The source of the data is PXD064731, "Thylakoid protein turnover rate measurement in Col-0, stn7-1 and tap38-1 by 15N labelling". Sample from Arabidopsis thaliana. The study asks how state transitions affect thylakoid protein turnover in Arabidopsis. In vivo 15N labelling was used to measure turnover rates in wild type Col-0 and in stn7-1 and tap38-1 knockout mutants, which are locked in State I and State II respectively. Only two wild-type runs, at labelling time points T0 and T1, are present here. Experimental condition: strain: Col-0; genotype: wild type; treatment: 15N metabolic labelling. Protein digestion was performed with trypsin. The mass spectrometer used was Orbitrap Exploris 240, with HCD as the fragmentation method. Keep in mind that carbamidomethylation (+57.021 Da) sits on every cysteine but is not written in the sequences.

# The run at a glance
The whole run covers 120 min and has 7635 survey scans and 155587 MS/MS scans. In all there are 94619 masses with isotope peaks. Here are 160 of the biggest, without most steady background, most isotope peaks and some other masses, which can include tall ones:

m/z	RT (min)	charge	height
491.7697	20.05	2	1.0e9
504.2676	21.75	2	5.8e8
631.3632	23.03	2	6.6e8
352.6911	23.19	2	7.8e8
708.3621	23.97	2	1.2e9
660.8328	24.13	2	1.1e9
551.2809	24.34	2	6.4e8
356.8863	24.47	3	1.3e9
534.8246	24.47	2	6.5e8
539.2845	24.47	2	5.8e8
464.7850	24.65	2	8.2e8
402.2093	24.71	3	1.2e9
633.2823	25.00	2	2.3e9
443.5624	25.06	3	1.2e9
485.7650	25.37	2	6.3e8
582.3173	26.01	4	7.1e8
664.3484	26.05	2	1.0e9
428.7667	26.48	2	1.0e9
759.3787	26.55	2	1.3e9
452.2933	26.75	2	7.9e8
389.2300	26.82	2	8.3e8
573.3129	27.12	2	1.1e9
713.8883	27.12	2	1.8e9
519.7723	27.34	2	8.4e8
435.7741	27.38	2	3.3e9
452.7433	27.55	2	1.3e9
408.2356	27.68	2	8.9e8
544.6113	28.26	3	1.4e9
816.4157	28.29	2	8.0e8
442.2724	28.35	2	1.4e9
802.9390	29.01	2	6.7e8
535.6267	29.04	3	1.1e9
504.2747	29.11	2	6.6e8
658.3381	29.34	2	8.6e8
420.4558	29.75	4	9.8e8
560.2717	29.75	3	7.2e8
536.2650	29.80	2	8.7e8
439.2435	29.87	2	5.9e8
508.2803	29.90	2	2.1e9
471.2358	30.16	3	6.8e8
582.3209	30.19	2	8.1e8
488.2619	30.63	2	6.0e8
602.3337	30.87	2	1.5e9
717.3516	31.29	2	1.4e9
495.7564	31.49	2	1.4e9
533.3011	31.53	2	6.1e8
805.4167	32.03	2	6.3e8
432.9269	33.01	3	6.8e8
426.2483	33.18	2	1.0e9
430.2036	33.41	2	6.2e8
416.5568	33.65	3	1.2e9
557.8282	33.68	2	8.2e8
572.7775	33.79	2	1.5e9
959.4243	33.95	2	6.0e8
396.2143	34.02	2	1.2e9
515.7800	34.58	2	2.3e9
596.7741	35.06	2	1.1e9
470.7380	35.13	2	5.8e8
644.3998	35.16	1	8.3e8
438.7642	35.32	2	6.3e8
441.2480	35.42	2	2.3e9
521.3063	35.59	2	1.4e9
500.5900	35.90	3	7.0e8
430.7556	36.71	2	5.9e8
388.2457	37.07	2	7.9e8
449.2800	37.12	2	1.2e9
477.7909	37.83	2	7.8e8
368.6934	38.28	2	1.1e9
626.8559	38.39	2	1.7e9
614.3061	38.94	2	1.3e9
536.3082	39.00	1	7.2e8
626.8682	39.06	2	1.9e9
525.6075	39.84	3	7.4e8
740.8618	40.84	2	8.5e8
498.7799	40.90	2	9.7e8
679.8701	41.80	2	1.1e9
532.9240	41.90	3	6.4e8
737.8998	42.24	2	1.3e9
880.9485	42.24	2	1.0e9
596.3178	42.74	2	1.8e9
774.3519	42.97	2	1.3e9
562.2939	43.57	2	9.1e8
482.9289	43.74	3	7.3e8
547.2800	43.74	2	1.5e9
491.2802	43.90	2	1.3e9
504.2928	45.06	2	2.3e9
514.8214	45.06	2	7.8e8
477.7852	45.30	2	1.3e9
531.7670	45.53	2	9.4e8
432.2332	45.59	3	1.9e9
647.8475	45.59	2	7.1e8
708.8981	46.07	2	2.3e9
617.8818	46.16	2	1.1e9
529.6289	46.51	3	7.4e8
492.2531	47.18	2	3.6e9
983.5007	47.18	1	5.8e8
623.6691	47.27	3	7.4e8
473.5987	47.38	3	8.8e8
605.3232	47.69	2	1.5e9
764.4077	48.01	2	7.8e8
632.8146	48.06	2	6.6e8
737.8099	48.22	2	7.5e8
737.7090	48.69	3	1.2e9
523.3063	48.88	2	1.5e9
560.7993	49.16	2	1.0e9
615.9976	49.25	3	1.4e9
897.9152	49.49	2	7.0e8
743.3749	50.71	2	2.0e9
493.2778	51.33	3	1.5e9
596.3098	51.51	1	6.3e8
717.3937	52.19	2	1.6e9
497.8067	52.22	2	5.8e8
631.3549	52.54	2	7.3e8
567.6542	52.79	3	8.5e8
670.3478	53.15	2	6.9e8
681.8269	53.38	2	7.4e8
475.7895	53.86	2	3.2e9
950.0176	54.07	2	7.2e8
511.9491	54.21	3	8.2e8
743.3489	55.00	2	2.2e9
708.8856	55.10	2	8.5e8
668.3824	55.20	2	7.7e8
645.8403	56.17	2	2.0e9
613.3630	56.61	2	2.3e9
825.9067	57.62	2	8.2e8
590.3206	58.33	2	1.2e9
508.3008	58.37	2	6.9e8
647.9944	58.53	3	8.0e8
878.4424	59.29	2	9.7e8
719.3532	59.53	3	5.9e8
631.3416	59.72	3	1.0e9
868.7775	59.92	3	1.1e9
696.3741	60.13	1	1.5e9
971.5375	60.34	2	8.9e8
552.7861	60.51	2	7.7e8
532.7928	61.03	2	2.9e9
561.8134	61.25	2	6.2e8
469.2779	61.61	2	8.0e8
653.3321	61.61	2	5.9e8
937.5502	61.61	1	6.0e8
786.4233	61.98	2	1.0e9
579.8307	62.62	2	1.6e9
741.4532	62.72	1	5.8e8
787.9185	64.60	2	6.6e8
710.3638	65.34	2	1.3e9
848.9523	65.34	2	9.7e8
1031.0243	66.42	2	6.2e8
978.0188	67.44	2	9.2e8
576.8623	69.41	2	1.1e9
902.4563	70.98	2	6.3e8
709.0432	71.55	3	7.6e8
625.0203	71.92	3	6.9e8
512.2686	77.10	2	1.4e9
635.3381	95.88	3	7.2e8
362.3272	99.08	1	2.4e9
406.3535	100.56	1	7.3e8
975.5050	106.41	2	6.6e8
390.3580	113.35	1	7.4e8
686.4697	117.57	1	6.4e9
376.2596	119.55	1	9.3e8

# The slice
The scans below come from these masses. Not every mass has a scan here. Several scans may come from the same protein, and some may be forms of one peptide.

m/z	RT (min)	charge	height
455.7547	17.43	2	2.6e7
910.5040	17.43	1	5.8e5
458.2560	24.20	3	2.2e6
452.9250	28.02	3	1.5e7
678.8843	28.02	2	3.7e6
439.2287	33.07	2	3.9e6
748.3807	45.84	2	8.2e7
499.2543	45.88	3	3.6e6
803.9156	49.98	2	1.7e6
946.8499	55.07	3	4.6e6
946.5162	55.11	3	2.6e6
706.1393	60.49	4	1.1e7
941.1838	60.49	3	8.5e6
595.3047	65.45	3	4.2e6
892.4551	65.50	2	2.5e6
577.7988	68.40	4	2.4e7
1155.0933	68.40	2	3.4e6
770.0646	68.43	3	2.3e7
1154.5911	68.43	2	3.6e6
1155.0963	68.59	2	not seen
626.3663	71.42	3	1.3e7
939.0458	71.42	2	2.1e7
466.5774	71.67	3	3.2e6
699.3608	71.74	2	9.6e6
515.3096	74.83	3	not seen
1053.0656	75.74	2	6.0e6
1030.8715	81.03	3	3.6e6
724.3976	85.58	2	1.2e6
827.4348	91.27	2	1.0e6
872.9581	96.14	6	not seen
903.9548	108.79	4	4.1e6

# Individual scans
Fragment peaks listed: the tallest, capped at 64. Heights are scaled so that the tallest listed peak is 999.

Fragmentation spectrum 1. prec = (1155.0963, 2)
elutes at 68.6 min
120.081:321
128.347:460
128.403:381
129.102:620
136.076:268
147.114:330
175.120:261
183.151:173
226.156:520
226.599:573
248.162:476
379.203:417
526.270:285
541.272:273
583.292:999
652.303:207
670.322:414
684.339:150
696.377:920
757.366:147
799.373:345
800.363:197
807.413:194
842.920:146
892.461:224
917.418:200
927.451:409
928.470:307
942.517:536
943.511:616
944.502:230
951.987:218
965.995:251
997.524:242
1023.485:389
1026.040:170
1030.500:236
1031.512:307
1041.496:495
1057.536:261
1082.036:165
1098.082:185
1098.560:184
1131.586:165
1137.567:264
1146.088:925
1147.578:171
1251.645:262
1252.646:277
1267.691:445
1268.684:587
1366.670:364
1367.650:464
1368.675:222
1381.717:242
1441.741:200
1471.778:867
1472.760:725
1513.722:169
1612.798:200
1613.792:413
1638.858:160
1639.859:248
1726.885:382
Fragment matches:
* 147.114 = y1
* 248.162 = y2
* 379.203 = y3
* 526.270 = y4
* 583.292 = y5
* 696.377 = y6
* 942.517 = y8
* 1057.536 = y9
* 1267.691 = y11
* 1381.717 = y12
* 1638.858 = y14
* 541.272 = b7
* 670.322 = b8
* 799.373 = b9
* 927.451 = b10
* 1041.496 = b11
* 1251.645 = b13
* 1366.670 = b14
* 1513.722 = b15
* 757.366 = b15++
* 1612.798 = b16
* 129.102 = y1-H2O
* 652.303 = b8-H2O
* 1023.485 = b11-H2O
* 1146.088 = p-NH3++
* 226.156 = int PK
* 120.081 = immonium F
* 1252.646 = b13 isotope
* 1268.684 = y11 isotope
* 1613.792 = b16 isotope
* 1639.859 = y14 isotope
Potential peptides:
  GGSGGPKEEKNPIDFVLGFMTK picked at isotope +1 (prob. 99%)

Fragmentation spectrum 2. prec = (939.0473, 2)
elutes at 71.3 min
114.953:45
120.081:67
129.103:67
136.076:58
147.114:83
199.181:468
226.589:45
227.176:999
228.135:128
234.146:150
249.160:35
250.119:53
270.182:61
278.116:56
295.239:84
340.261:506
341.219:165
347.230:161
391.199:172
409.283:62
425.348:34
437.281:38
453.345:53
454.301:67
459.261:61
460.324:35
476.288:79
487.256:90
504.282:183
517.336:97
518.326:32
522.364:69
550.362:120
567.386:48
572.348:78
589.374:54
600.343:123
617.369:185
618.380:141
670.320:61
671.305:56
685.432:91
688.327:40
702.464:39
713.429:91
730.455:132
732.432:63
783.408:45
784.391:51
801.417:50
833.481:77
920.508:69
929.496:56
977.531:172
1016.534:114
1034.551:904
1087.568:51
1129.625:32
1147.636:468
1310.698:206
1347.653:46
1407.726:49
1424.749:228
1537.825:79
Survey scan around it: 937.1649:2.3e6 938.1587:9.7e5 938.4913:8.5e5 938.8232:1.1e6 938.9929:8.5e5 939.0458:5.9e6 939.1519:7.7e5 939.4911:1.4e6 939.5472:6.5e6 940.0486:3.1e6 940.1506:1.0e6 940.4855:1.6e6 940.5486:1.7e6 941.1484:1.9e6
Fragment matches:
* 147.114 = y1
* 234.146 = y2
* 347.230 = y3
* 517.336 = y5
* 618.380 = y6
* 732.432 = y7
* 833.481 = y8
* 920.508 = y9
* 977.531 = y10
* 1034.551 = y11
* 1147.636 = y12
* 1310.698 = y13
* 1424.749 = y14
* 1537.825 = y15
* 227.176 = b2
* 340.261 = b3
* 453.345 = b4
* 567.386 = b5
* 730.455 = b6
* 129.103 = y1-H2O
* 1016.534 = y11-H2O
* 1129.625 = y12-H2O
* 1407.726 = y14-NH3
* 550.362 = b5-NH3
* 713.429 = b6-NH3
* 199.181 = a2
* 425.348 = a4
* 228.135 = int LN
* 250.119 = int NY-CO
* 278.116 = int NY
* 341.219 = int LLN
* 391.199 = int LNY
* 454.301 = int LLLN
* 504.282 = int LLNY
* 136.076 = immonium Y
Potential peptides:
  ILLLNYIGGSTNTGILSK (prob. 99%)

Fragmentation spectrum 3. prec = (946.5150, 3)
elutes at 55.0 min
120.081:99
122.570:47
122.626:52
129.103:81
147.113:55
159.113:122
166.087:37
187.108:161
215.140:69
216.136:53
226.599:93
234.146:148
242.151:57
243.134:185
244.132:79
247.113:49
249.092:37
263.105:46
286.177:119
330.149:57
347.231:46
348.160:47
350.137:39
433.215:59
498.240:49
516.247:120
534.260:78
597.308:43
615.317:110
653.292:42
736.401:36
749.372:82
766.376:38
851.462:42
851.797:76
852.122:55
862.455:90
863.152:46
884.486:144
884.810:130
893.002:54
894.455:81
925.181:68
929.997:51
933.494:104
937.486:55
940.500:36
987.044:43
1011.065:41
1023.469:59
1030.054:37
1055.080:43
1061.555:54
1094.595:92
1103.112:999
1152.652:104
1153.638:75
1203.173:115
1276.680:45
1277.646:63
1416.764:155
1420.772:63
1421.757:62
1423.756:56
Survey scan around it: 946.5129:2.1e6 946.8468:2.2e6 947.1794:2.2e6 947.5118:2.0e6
Fragment matches:
* 147.113 = y1
* 234.146 = y2
* 347.231 = y3
* 893.002 = y18++
* 1011.065 = y20++
* 1103.112 = y22++
* 1152.652 = y23++
* 1203.173 = y24++
* 1276.680 = y25++
* 851.462 = y25+++
* 187.108 = b2
* 286.177 = b3
* 433.215 = b4
* 534.260 = b5
* 129.103 = y1-H2O
* 216.136 = y2-H2O
* 884.486 = y18-NH3++
* 1094.595 = y22-NH3++
* 516.247 = b5-H2O
* 615.317 = b6-H2O
* 597.308 = b12-H2O++
* 1030.054 = b20-H2O++
* 159.113 = a2
* 925.181 = p-CH4SO+++
* 247.113 = int VM[+15.9949]
* 249.092 = int M[+15.9949]T
* 330.149 = int VM[+15.9949]T-H2O
* 348.160 = int VM[+15.9949]T
* 851.797 = y25+++ isotope
Potential peptides:
  SVVM[+15.9949]TVPSHVASGLLRPLSESAANALSK (prob. 90%)

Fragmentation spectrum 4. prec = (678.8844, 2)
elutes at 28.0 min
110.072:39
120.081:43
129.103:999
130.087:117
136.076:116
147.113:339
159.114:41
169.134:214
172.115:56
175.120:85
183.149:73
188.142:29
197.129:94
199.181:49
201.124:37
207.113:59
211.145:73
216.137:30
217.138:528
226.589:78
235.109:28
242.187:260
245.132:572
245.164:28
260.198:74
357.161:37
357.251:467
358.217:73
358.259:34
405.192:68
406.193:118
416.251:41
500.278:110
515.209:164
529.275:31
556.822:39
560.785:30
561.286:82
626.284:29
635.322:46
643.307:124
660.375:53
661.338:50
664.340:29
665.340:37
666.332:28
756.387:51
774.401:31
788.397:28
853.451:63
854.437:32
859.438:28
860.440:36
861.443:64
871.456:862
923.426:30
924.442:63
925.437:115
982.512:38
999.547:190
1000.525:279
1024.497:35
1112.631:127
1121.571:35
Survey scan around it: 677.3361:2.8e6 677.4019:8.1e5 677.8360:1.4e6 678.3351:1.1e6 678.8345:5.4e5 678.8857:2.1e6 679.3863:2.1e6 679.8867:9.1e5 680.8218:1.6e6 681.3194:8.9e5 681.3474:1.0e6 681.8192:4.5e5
Fragment matches:
* 147.113 = y1
* 260.198 = y2
* 357.251 = y3
* 774.401 = y7
* 871.456 = y8
* 999.547 = y9
* 500.278 = y9++
* 1112.631 = y10
* 556.822 = y10++
* 245.132 = b2
* 358.217 = b3
* 1000.525 = b9
* 129.103 = y1-H2O
* 130.087 = y1-NH3
* 242.187 = y2-H2O
* 756.387 = y7-H2O
* 853.451 = y8-H2O
* 982.512 = b9-H2O
* 217.138 = a2
* 183.149 = int PL-CO
* 211.145 = int PL
* 515.209 = int PNSTD
Potential peptides:
  MLIKPNSTDPLK (prob. 99%)

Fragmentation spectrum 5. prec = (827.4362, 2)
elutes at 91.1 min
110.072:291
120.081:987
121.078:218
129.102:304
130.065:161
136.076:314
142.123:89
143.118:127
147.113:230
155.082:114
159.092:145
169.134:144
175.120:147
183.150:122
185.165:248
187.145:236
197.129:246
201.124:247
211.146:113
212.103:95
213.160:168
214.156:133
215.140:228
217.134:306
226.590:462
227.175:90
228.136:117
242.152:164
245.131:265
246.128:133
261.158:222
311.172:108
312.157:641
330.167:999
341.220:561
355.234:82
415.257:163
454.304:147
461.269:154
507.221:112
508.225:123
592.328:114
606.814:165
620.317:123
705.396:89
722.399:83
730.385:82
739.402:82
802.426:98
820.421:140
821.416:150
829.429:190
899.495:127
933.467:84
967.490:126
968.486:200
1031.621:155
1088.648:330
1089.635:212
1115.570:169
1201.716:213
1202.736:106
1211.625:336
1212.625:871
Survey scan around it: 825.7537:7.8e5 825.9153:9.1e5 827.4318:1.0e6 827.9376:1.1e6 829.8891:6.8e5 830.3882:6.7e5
Fragment matches:
* 147.113 = y1
* 261.158 = y3
* 461.269 = y5
* 705.396 = y7
* 820.421 = y8
* 967.490 = y9
* 1211.625 = y11
* 215.140 = b2
* 330.167 = b3
* 129.102 = y1-H2O
* 802.426 = y8-H2O
* 197.129 = b2-H2O
* 312.157 = b3-H2O
* 187.145 = a2
* 228.136 = int IGG
* 507.221 = int PFFD
* 120.081 = immonium F
Potential peptides:
  LTDLPFFDLMSIGGK (prob. 99%)

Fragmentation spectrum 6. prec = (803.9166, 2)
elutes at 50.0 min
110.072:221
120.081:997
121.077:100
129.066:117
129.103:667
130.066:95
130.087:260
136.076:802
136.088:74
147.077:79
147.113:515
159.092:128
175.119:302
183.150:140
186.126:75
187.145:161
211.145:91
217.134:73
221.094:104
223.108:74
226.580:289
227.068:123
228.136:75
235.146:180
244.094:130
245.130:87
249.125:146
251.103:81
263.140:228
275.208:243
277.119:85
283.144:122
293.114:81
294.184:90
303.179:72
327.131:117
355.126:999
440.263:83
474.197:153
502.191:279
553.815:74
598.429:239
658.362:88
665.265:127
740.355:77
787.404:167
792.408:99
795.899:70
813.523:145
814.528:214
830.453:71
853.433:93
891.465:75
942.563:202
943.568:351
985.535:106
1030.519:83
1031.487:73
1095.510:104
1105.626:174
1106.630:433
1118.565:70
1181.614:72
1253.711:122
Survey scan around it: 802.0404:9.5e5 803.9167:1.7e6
Fragment matches:
* 147.113 = y1
* 275.208 = y2
* 598.429 = y5
* 813.523 = y7
* 942.563 = y8
* 1105.626 = y9
* 227.068 = b2
* 355.126 = b3
* 502.191 = b4
* 665.265 = b5
* 129.103 = y1-H2O
* 130.087 = y1-NH3
* 327.131 = a3
* 474.197 = a4
* 183.150 = int PL-CO
* 211.145 = int PL
* 244.094 = int DQ
* 293.114 = int YE
* 120.081 = immonium F
* 136.076 = immonium Y
Potential peptides:
  [-17.0265]-QDQFYETNPLLKK (prob. 99%)

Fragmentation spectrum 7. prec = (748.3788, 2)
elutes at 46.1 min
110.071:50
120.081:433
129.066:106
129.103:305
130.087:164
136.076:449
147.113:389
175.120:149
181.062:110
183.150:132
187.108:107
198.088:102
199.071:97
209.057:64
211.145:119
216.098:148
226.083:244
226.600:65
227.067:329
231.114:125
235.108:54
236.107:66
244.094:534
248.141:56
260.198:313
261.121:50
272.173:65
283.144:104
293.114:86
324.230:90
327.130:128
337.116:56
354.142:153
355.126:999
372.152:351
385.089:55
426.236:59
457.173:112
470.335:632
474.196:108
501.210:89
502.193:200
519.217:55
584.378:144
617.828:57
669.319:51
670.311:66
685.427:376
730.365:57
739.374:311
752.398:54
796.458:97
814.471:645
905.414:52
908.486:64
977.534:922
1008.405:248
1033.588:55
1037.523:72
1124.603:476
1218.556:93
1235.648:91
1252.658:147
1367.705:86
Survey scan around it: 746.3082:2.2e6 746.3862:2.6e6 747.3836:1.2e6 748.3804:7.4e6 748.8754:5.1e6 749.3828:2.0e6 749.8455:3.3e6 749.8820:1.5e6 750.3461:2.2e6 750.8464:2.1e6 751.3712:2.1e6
Fragment matches:
* 147.113 = y1
* 260.198 = y2
* 470.335 = y4
* 584.378 = y5
* 685.427 = y6
* 814.471 = y7
* 977.534 = y8
* 1124.603 = y9
* 1252.658 = y10
* 244.094 = b2
* 372.152 = b3
* 519.217 = b4
* 129.103 = y1-H2O
* 130.087 = y1-NH3
* 796.458 = y7-H2O
* 617.828 = y10-H2O++
* 226.083 = b2-H2O
* 227.067 = b2-NH3
* 354.142 = b3-H2O
* 355.126 = b3-NH3
* 501.210 = b4-H2O
* 502.193 = b4-NH3
* 1008.405 = b8-H2O
* 1218.556 = b10-H2O
* 216.098 = a2
* 739.374 = p-H2O++
* 183.150 = int PL-CO
* 211.145 = int PL
* 293.114 = int YE
* 324.230 = int PLL
* 426.236 = int TNPL
* 120.081 = immonium F
* 136.076 = immonium Y
Potential peptides:
  QDQFYETNPLLK (prob. 99%)

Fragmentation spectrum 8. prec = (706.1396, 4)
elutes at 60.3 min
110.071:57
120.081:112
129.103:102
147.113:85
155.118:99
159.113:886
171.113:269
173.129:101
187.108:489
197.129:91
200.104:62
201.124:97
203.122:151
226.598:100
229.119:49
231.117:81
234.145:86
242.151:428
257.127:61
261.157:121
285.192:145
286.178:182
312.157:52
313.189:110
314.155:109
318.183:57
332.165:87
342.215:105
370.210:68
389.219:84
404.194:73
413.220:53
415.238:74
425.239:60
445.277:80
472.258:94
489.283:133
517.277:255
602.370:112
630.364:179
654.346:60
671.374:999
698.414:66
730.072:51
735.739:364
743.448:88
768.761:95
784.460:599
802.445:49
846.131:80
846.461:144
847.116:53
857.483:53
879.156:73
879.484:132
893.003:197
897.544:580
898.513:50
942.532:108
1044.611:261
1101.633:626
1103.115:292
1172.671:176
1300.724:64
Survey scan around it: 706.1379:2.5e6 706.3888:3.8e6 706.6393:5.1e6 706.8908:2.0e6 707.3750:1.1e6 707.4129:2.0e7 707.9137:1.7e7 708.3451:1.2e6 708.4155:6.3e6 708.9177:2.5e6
Compared with scan 3, the neutral mass is about 15.99 Da lighter. Recurring here: scan 3's b2, b3, y1, y2, y18++ and y22++. Moved by the same mass, divided by the ion's charge: that scan's y25+++ to 846.131.
Fragment matches:
* 147.113 = y1
* 234.145 = y2
* 857.483 = y17++
* 893.003 = y18++
* 942.532 = y19++
* 1103.115 = y22++
* 735.739 = y22+++
* 768.761 = y23+++
* 802.445 = y24+++
* 846.131 = y25+++
* 879.156 = y26+++
* 187.108 = b2
* 286.178 = b3
* 129.103 = y1-H2O
* 201.124 = y4-NH3++
* 159.113 = a2
* 257.127 = int AAN
* 314.155 = int VMT-H2O
* 332.165 = int VMT
* 370.210 = int ANAL
* 110.071 = immonium H
* 846.461 = y25+++ isotope
* 879.484 = y26+++ isotope
Potential peptides:
  SVVMTVPSHVASGLLRPLSESAANALSK (prob. 90%)

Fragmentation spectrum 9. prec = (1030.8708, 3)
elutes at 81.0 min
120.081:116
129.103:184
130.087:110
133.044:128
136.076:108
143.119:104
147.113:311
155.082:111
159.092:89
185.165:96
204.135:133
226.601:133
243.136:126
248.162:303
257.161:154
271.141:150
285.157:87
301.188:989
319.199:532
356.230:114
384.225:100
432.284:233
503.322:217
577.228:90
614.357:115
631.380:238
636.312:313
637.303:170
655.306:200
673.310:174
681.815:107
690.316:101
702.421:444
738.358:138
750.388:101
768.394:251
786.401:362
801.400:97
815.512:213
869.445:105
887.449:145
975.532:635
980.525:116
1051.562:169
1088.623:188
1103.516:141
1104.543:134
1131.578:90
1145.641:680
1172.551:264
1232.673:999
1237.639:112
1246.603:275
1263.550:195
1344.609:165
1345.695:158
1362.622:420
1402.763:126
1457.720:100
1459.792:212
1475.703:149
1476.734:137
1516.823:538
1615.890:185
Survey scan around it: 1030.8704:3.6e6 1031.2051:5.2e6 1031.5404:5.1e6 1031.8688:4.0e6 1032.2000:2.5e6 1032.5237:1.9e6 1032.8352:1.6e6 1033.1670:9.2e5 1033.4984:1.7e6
Fragment matches:
* 147.113 = y1
* 248.162 = y2
* 319.199 = y3
* 432.284 = y4
* 503.322 = y5
* 631.380 = y6
* 702.421 = y7
* 815.512 = y8
* 975.532 = y9
* 1088.623 = y10
* 1145.641 = y11
* 1232.673 = y12
* 1402.763 = y14
* 1459.792 = y15
* 1516.823 = y16
* 1615.890 = y17
* 243.136 = b2
* 673.310 = b8
* 786.401 = b9
* 887.449 = b10
* 1103.516 = b12
* 1263.550 = b13
* 1362.622 = b14
* 1475.703 = b15
* 129.103 = y1-H2O
* 130.087 = y1-NH3
* 301.188 = y3-H2O
* 614.357 = y6-NH3
* 655.306 = b8-H2O
* 768.394 = b9-H2O
* 869.445 = b10-H2O
* 1344.609 = b14-H2O
* 1457.720 = b15-H2O
* 271.141 = int AQA
* 285.157 = int GGGI
* 384.225 = int IAQA
* 133.044 = immonium C(cam)
Potential peptides:
  IEGGGGTTITTDCVIVGGGISGLCIAQALATK (prob. 99%)

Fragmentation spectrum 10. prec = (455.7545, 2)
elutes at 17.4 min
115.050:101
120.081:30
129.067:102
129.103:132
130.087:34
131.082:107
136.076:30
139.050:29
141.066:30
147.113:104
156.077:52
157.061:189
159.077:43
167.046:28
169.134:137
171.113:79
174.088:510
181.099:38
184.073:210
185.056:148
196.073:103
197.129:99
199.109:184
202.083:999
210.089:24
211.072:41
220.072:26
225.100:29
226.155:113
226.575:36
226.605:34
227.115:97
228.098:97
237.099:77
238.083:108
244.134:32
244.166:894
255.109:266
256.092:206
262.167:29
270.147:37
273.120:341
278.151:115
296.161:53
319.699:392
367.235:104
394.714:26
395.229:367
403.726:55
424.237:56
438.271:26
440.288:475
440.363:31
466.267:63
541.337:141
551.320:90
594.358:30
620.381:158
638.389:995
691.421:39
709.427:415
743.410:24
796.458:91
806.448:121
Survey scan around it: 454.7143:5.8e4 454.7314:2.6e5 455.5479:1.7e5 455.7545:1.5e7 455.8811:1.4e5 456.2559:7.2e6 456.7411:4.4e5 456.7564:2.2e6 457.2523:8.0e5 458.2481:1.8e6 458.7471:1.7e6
Fragment matches:
* 147.113 = y1
* 244.166 = y2
* 440.288 = y4
* 541.337 = y5
* 638.389 = y6
* 319.699 = y6++
* 709.427 = y7
* 796.458 = y8
* 202.083 = b2
* 273.120 = b3
* 129.103 = y1-H2O
* 130.087 = y1-NH3
* 226.155 = y2-H2O
* 262.167 = y5-H2O++
* 620.381 = y6-H2O
* 691.421 = y7-H2O
* 184.073 = b2-H2O
* 185.056 = b2-NH3
* 255.109 = b3-H2O
* 256.092 = b3-NH3
* 174.088 = a2
* 131.082 = int SA-CO
* 141.066 = int SA-H2O
* 159.077 = int SA
* 169.134 = int PV-CO
* 171.113 = int PT-CO
* 181.099 = int PT-H2O
* 197.129 = int PV
* 199.109 = int PT
* 270.147 = int APT
* 278.151 = int PTP-H2O
* 296.161 = int PTP
* 395.229 = int PTPV
Potential peptides:
  NSAPTPVPK (prob. 99%)

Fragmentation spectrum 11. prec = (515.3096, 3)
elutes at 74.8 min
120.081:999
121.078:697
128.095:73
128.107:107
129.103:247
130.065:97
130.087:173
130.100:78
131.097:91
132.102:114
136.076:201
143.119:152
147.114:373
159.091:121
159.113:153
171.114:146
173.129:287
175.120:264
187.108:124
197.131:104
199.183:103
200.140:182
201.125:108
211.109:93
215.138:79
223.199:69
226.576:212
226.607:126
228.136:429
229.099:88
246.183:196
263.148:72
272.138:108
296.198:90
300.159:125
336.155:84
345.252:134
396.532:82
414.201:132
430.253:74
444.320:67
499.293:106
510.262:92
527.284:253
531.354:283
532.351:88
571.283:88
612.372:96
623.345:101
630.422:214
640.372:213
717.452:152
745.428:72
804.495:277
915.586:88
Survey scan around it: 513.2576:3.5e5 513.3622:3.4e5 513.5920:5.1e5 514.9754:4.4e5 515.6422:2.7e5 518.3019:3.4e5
Fragment matches:
* 147.114 = y1
* 246.183 = y2
* 345.252 = y3
* 173.129 = y3++
* 444.320 = y4
* 531.354 = y5
* 630.422 = y6
* 717.452 = y7
* 804.495 = y8
* 228.136 = b2
* 527.284 = b5
* 640.372 = b6
* 129.103 = y1-H2O
* 130.087 = y1-NH3
* 211.109 = b2-NH3
* 510.262 = b5-NH3
* 623.345 = b6-NH3
* 200.140 = a2
* 499.293 = a5
* 612.372 = a6
* 300.159 = int IEG
* 414.201 = int NIEG
Potential peptides:
  INIEGIVSSVSVVVK picked at isotope +1 (prob. 99%)

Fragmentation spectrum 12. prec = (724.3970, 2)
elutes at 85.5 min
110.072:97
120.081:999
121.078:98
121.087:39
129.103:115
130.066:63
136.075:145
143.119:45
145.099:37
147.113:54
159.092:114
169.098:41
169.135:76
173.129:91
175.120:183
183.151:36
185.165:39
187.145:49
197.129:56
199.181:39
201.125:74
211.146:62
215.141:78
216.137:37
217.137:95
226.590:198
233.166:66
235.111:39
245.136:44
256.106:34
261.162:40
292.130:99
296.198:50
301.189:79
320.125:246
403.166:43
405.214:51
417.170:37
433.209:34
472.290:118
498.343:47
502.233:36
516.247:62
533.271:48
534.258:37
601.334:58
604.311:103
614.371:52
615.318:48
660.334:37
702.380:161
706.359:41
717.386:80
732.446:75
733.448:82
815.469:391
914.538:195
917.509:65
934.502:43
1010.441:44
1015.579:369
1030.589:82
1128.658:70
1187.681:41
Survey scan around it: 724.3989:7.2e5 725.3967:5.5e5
Fragment matches:
* 175.120 = y1
* 472.290 = y4
* 601.334 = y5
* 702.380 = y6
* 815.469 = y7
* 914.538 = y8
* 1015.579 = y9
* 1128.658 = y10
* 320.125 = b3
* 433.209 = b4
* 534.258 = b5
* 516.247 = b5-H2O
* 615.318 = b6-H2O
* 292.130 = a3
* 405.214 = a4
* 173.129 = int TV-CO
* 183.151 = int PL-CO
* 187.145 = int LT-CO
* 197.129 = int LT-H2O
* 201.125 = int TV
* 211.146 = int PL
* 215.141 = int LT
* 233.166 = int FL-CO
* 261.162 = int FL
* 120.081 = immonium F
Potential peptides:
  N[+0.9840]GFLTVLTEPLSR (prob. 98%)

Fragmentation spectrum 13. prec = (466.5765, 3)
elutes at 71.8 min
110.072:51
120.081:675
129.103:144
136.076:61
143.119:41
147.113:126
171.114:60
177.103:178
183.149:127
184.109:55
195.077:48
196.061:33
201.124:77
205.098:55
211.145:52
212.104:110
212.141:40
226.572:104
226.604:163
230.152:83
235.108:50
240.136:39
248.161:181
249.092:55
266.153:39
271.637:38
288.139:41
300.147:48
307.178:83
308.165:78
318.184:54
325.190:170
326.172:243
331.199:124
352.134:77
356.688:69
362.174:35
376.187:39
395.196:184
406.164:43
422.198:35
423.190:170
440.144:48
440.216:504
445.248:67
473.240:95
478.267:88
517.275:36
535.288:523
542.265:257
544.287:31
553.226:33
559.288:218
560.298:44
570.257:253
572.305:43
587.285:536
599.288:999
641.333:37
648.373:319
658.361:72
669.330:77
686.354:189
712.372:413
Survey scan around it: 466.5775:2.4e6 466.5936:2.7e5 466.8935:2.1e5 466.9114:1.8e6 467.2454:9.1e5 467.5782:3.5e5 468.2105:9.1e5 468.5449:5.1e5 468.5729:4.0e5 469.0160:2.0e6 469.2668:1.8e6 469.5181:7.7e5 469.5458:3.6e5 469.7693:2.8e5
Fragment matches:
* 147.113 = y1
* 248.161 = y2
* 395.196 = y3
* 542.265 = y4
* 271.637 = y4++
* 599.288 = y5
* 300.147 = y5++
* 712.372 = y6
* 356.688 = y6++
* 212.104 = b2
* 325.190 = b3
* 440.216 = b4
* 587.285 = b5
* 686.354 = b6
* 129.103 = y1-H2O
* 230.152 = y2-H2O
* 331.199 = y3-CH4SO
* 478.267 = y4-CH4SO
* 535.288 = y5-CH4SO
* 648.373 = y6-CH4SO
* 195.077 = b2-NH3
* 307.178 = b3-H2O
* 308.165 = b3-NH3
* 423.190 = b4-NH3
* 570.257 = b5-NH3
* 669.330 = b6-NH3
* 184.109 = a2
* 559.288 = a5
* 658.361 = a6
* 445.248 = p-CH4SO+++
* 143.119 = int LG-CO
* 171.114 = int LG
* 177.103 = int GF-CO
* 183.149 = int PI-CO
* 205.098 = int GF
* 211.145 = int PI
* 249.092 = int M[+15.9949]T
* 318.184 = int LGF
* 326.172 = int PID
* 352.134 = int GFM[+15.9949]
* 362.174 = int DFV
* 376.187 = int IDF
* 473.240 = int PIDF
* 120.081 = immonium F
Potential peptides:
  NPIDFVLGFM[+15.9949]TK (prob. 99%)

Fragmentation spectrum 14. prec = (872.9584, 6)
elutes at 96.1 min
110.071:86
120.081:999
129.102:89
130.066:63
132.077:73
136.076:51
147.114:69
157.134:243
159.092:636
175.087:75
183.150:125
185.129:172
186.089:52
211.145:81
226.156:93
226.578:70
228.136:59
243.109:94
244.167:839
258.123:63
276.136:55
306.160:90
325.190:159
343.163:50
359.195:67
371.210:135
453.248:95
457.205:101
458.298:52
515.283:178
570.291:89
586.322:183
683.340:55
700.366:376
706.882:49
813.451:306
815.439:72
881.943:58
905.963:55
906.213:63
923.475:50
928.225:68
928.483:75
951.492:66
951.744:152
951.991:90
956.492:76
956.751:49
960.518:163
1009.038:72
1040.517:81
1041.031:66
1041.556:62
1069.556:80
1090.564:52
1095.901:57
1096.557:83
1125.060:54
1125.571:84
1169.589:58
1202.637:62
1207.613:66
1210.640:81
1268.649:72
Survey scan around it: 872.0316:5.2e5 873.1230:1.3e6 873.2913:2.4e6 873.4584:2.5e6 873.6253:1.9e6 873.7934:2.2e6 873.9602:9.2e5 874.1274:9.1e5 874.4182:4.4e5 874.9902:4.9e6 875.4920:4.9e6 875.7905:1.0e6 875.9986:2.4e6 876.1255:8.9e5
Fragment matches: no ion series assigned
Potential peptides: unassigned

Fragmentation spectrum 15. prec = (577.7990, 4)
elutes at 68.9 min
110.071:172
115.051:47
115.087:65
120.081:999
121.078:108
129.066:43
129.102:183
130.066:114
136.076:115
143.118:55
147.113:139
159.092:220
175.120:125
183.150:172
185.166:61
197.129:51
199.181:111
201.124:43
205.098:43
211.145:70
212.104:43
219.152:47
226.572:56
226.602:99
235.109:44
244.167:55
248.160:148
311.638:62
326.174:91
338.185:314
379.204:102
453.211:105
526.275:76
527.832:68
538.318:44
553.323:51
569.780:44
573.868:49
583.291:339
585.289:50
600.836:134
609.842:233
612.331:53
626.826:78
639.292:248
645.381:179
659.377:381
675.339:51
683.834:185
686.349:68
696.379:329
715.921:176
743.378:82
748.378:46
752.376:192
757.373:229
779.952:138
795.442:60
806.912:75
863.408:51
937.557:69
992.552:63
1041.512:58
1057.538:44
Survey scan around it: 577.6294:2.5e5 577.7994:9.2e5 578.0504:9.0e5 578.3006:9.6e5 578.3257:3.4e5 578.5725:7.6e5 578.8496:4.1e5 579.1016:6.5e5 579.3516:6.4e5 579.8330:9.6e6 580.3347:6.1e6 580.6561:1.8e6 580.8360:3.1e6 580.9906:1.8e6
Fragment matches:
* 147.113 = y1
* 248.160 = y2
* 379.204 = y3
* 526.275 = y4
* 583.291 = y5
* 696.379 = y6
* 795.442 = y7
* 1057.538 = y9
* 115.051 = b2
* 1041.512 = b11
* 569.780 = b12++
* 683.834 = b14++
* 757.373 = b15++
* 806.912 = b16++
* 129.102 = y1-H2O
* 212.104 = int GGP
* 326.174 = int PID
* 120.081 = immonium F
Potential peptides:
  GGSGGPKEEKNPIDFVLGFMTK (prob. 99%)

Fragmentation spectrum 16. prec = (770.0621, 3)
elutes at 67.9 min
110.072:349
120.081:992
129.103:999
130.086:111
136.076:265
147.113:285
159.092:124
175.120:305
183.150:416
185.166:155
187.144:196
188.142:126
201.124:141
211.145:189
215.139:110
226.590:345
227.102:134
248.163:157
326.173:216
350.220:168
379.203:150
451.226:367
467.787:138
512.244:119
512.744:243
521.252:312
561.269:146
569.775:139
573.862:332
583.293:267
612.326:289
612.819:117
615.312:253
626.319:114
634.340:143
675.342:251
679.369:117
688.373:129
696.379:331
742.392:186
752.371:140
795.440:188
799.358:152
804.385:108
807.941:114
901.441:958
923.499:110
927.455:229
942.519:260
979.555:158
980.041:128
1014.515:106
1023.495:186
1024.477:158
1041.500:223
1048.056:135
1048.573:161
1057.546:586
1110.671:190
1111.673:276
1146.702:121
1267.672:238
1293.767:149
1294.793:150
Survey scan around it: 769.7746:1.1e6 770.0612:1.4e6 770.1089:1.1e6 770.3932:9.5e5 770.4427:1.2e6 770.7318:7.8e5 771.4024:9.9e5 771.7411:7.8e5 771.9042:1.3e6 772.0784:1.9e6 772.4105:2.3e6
The same neutral mass as scan 15, at another charge. The peaks in common include scan 15's b12++, y1, y2, y3, y5, y6, y7 and y9.
Fragment matches:
* 147.113 = y1
* 248.163 = y2
* 379.203 = y3
* 583.293 = y5
* 696.379 = y6
* 795.440 = y7
* 942.519 = y8
* 1057.546 = y9
* 1267.672 = y11
* 634.340 = y11++
* 799.358 = b9
* 927.455 = b10
* 1041.500 = b11
* 521.252 = b11++
* 569.775 = b12++
* 626.319 = b13++
* 129.103 = y1-H2O
* 130.086 = y1-NH3
* 1023.495 = b11-H2O
* 1024.477 = b11-NH3
* 512.244 = b11-H2O++
* 512.744 = b11-NH3++
* 561.269 = b12-NH3++
* 326.173 = int PID
* 120.081 = immonium F
Potential peptides:
  GGSGGPKEEKNPIDFVLGFMTK (prob. 99%)

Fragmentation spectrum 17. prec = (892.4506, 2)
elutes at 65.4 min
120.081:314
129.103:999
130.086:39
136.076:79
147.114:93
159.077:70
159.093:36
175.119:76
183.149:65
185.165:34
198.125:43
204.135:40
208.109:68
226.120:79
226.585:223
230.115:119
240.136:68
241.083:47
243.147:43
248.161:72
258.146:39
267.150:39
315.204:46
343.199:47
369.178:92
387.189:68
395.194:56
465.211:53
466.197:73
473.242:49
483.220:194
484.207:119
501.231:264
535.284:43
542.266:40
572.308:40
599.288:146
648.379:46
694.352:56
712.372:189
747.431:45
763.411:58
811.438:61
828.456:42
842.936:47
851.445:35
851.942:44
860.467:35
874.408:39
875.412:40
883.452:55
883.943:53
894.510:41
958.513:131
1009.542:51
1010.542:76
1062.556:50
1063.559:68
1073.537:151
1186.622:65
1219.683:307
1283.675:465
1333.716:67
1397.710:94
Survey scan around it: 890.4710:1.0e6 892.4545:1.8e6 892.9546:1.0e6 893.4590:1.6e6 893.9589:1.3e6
Against scan 13, this peptide measures about 386.18 Da heavier. Shared peaks include that scan's y1, y2, y3, y4, y5 and y6.
Fragment matches:
* 147.114 = y1
* 248.161 = y2
* 395.194 = y3
* 542.266 = y4
* 599.288 = y5
* 712.372 = y6
* 811.438 = y7
* 958.513 = y8
* 1073.537 = y9
* 1186.622 = y10
* 1283.675 = y11
* 1397.710 = y12
* 763.411 = y13++
* 387.189 = b3
* 501.231 = b4
* 129.103 = y1-H2O
* 130.086 = y1-NH3
* 894.510 = y8-CH4SO
* 1009.542 = y9-CH4SO
* 1219.683 = y11-CH4SO
* 1333.716 = y12-CH4SO
* 241.083 = b2-H2O
* 369.178 = b3-H2O
* 483.220 = b4-H2O
* 484.207 = b4-NH3
* 883.452 = p-H2O++
* 883.943 = p-NH3++
* 240.136 = int EK-H2O
* 243.147 = int KN
* 258.146 = int EK
* 473.242 = int PIDF
* 572.308 = int PIDFV
* 120.081 = immonium F
Potential peptides:
  EEKNPIDFVLGFM[+15.9949]TK (prob. 99%)

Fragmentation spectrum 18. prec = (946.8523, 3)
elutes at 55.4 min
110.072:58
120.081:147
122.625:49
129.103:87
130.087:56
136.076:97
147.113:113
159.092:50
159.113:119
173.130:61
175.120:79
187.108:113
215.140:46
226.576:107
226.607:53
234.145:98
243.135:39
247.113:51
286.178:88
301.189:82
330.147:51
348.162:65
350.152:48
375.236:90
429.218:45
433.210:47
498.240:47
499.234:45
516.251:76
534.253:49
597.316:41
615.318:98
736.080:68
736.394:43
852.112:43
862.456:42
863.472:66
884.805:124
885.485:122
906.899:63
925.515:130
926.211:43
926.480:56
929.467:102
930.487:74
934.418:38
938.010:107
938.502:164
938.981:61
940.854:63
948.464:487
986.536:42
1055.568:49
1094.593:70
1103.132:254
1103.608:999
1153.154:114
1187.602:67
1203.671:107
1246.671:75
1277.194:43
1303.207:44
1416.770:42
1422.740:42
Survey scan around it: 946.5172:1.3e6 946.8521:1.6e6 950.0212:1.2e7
Fragment matches:
* 147.113 = y1
* 234.145 = y2
* 1103.608 = y22++
* 1153.154 = y23++
* 1203.671 = y24++
* 1277.194 = y25++
* 884.805 = y26+++
* 187.108 = b2
* 286.178 = b3
* 433.210 = b4
* 534.253 = b5
* 1246.671 = b25++
* 1303.207 = b26++
* 129.103 = y1-H2O
* 130.087 = y1-NH3
* 1094.593 = y22-H2O++
* 516.251 = b5-H2O
* 615.318 = b6-H2O
* 597.316 = b12-H2O++
* 159.113 = a2
* 925.515 = p-CH4SO+++
* 940.854 = p-H2O+++
* 330.147 = int VM[+15.9949]T-H2O
* 348.162 = int VM[+15.9949]T
* 110.072 = immonium H
Potential peptides:
  SVVM[+15.9949]TVPSHVASGLLRPLSESAAN[+0.9840]ALSK (prob. 35%)
  none of these (prob. 65%)

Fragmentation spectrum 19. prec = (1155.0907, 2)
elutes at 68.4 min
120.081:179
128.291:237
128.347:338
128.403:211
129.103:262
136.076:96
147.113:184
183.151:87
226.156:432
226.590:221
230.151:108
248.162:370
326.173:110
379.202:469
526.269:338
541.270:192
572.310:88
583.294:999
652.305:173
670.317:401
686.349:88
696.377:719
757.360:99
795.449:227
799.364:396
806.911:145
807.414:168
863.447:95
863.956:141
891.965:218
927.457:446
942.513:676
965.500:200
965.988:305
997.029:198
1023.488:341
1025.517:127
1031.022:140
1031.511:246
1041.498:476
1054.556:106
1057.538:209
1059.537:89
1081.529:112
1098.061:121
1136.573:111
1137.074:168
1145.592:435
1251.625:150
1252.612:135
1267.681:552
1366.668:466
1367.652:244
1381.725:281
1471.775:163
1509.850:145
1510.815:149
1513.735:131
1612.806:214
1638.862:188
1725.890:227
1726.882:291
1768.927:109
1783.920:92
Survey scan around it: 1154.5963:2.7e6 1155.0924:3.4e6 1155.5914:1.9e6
Fragment matches:
* 147.113 = y1
* 248.162 = y2
* 379.202 = y3
* 526.269 = y4
* 583.294 = y5
* 696.377 = y6
* 795.449 = y7
* 942.513 = y8
* 1057.538 = y9
* 1267.681 = y11
* 1381.725 = y12
* 1638.862 = y14
* 997.029 = y17++
* 541.270 = b7
* 670.317 = b8
* 799.364 = b9
* 927.457 = b10
* 1041.498 = b11
* 1251.625 = b13
* 1366.668 = b14
* 1513.735 = b15
* 757.360 = b15++
* 1612.806 = b16
* 806.911 = b16++
* 1725.890 = b17
* 863.447 = b17++
* 891.965 = b18++
* 965.500 = b19++
* 1031.022 = b20++
* 1081.529 = b21++
* 129.103 = y1-H2O
* 230.151 = y2-H2O
* 652.305 = b8-H2O
* 1023.488 = b11-H2O
* 1145.592 = p-H2O++
* 226.156 = int PK
* 326.173 = int PID
* 572.310 = int PIDFV
* 120.081 = immonium F
* 807.414 = b16++ isotope
* 863.956 = b17++ isotope
* 1726.882 = b17 isotope
Potential peptides:
  GGSGGPKEEKNPIDFVLGFMTK picked at isotope +1 (prob. 99%)

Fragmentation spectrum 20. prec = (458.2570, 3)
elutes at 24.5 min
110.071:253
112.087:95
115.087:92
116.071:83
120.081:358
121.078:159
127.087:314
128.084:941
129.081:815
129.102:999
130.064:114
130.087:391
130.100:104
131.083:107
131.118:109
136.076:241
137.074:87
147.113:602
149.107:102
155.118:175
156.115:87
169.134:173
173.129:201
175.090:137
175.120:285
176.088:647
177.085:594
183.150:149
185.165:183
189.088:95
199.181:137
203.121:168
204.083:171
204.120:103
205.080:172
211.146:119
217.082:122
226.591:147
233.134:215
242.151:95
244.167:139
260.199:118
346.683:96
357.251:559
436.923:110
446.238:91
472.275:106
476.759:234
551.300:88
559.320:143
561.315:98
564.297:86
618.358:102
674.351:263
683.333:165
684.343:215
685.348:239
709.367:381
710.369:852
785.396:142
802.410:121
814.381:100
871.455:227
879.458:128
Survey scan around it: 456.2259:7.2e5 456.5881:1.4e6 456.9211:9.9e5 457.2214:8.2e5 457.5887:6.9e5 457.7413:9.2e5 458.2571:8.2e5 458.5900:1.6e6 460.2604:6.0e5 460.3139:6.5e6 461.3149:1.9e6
Against scan 4, the neutral mass is about 15.99 Da heavier. The peaks in common include that scan's y1, y2, y3 and y8.
Fragment matches:
* 147.113 = y1
* 260.199 = y2
* 357.251 = y3
* 472.275 = y4
* 871.455 = y8
* 129.102 = y1-H2O
* 130.087 = y1-NH3
* 233.134 = a2
* 436.923 = p-CH4SO+++
Potential peptides:
  M[+15.9949]LIKPNSTDPLK (prob. 90%)

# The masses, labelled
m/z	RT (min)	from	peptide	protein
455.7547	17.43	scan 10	NSAPTPVPK	F13I12.120
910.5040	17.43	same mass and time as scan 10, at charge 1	NSAPTPVPK	F13I12.120
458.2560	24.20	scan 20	M[+15.9949]LIKPNSTDPLK	PPOX1
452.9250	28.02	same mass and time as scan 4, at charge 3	MLIKPNSTDPLK	PPOX1
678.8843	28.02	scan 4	MLIKPNSTDPLK	PPOX1
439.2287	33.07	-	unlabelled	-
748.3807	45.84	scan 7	QDQFYETNPLLK	F13I12.120
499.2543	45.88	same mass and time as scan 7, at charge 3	QDQFYETNPLLK	F13I12.120
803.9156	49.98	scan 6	[-17.0265]-QDQFYETNPLLKK	F13I12.120
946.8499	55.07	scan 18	SVVM[+15.9949]TVPSHVASGLLRPLSESAAN[+0.9840]ALSK (only a guess)	PPOX1, if the peptide is right
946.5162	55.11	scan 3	SVVM[+15.9949]TVPSHVASGLLRPLSESAANALSK	PPOX1
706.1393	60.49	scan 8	SVVMTVPSHVASGLLRPLSESAANALSK	PPOX1
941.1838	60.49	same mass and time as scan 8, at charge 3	SVVMTVPSHVASGLLRPLSESAANALSK	PPOX1
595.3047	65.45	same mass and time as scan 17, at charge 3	EEKNPIDFVLGFM[+15.9949]TK	F13I12.120
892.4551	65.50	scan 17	EEKNPIDFVLGFM[+15.9949]TK	F13I12.120
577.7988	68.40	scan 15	GGSGGPKEEKNPIDFVLGFMTK	F13I12.120
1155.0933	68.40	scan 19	GGSGGPKEEKNPIDFVLGFMTK picked at isotope +1	F13I12.120
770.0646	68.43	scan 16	GGSGGPKEEKNPIDFVLGFMTK	F13I12.120
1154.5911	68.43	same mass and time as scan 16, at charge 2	GGSGGPKEEKNPIDFVLGFMTK	F13I12.120
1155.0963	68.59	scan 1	GGSGGPKEEKNPIDFVLGFMTK picked at isotope +1	F13I12.120
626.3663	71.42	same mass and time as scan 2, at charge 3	ILLLNYIGGSTNTGILSK	PPOX1
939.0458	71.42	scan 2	ILLLNYIGGSTNTGILSK	PPOX1
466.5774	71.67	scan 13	NPIDFVLGFM[+15.9949]TK	F13I12.120
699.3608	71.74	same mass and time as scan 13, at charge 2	NPIDFVLGFM[+15.9949]TK	F13I12.120
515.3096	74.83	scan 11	INIEGIVSSVSVVVK picked at isotope +1	PGPP1
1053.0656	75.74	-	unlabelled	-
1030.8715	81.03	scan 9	IEGGGGTTITTDCVIVGGGISGLCIAQALATK	PPOX1
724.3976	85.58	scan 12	N[+0.9840]GFLTVLTEPLSR	PGPP1
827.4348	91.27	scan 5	LTDLPFFDLMSIGGK	PPOX1
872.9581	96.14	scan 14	unlabelled	-
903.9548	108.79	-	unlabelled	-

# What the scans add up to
- Scans 1, 6, 7, 10, 13, 15, 16, 17 and 19: 6 peptides of Thylakoid soluble phosphoprotein (F13I12.120, Q9SD66). These scans cover residues 23-57 and 77-85 of its 100 residues.
- Scans 2, 3, 4, 5, 8, 9 and 20: 5 peptides of Protoporphyrinogen oxidase 1, chloroplastic (PPOX1, P55826). These scans cover residues 47-78, 159-173, 332-359, 421-438 and 454-465 of its 537 residues. Scan 18 may belong here too.
- Scans 11 and 12: 2 peptides of Phosphatidylglycerophosphate phosphatase 1, chloroplastic/mitochondrial (PGPP1, Q9LXR9). These scans cover residues 137-151 and 289-301 of its 348 residues.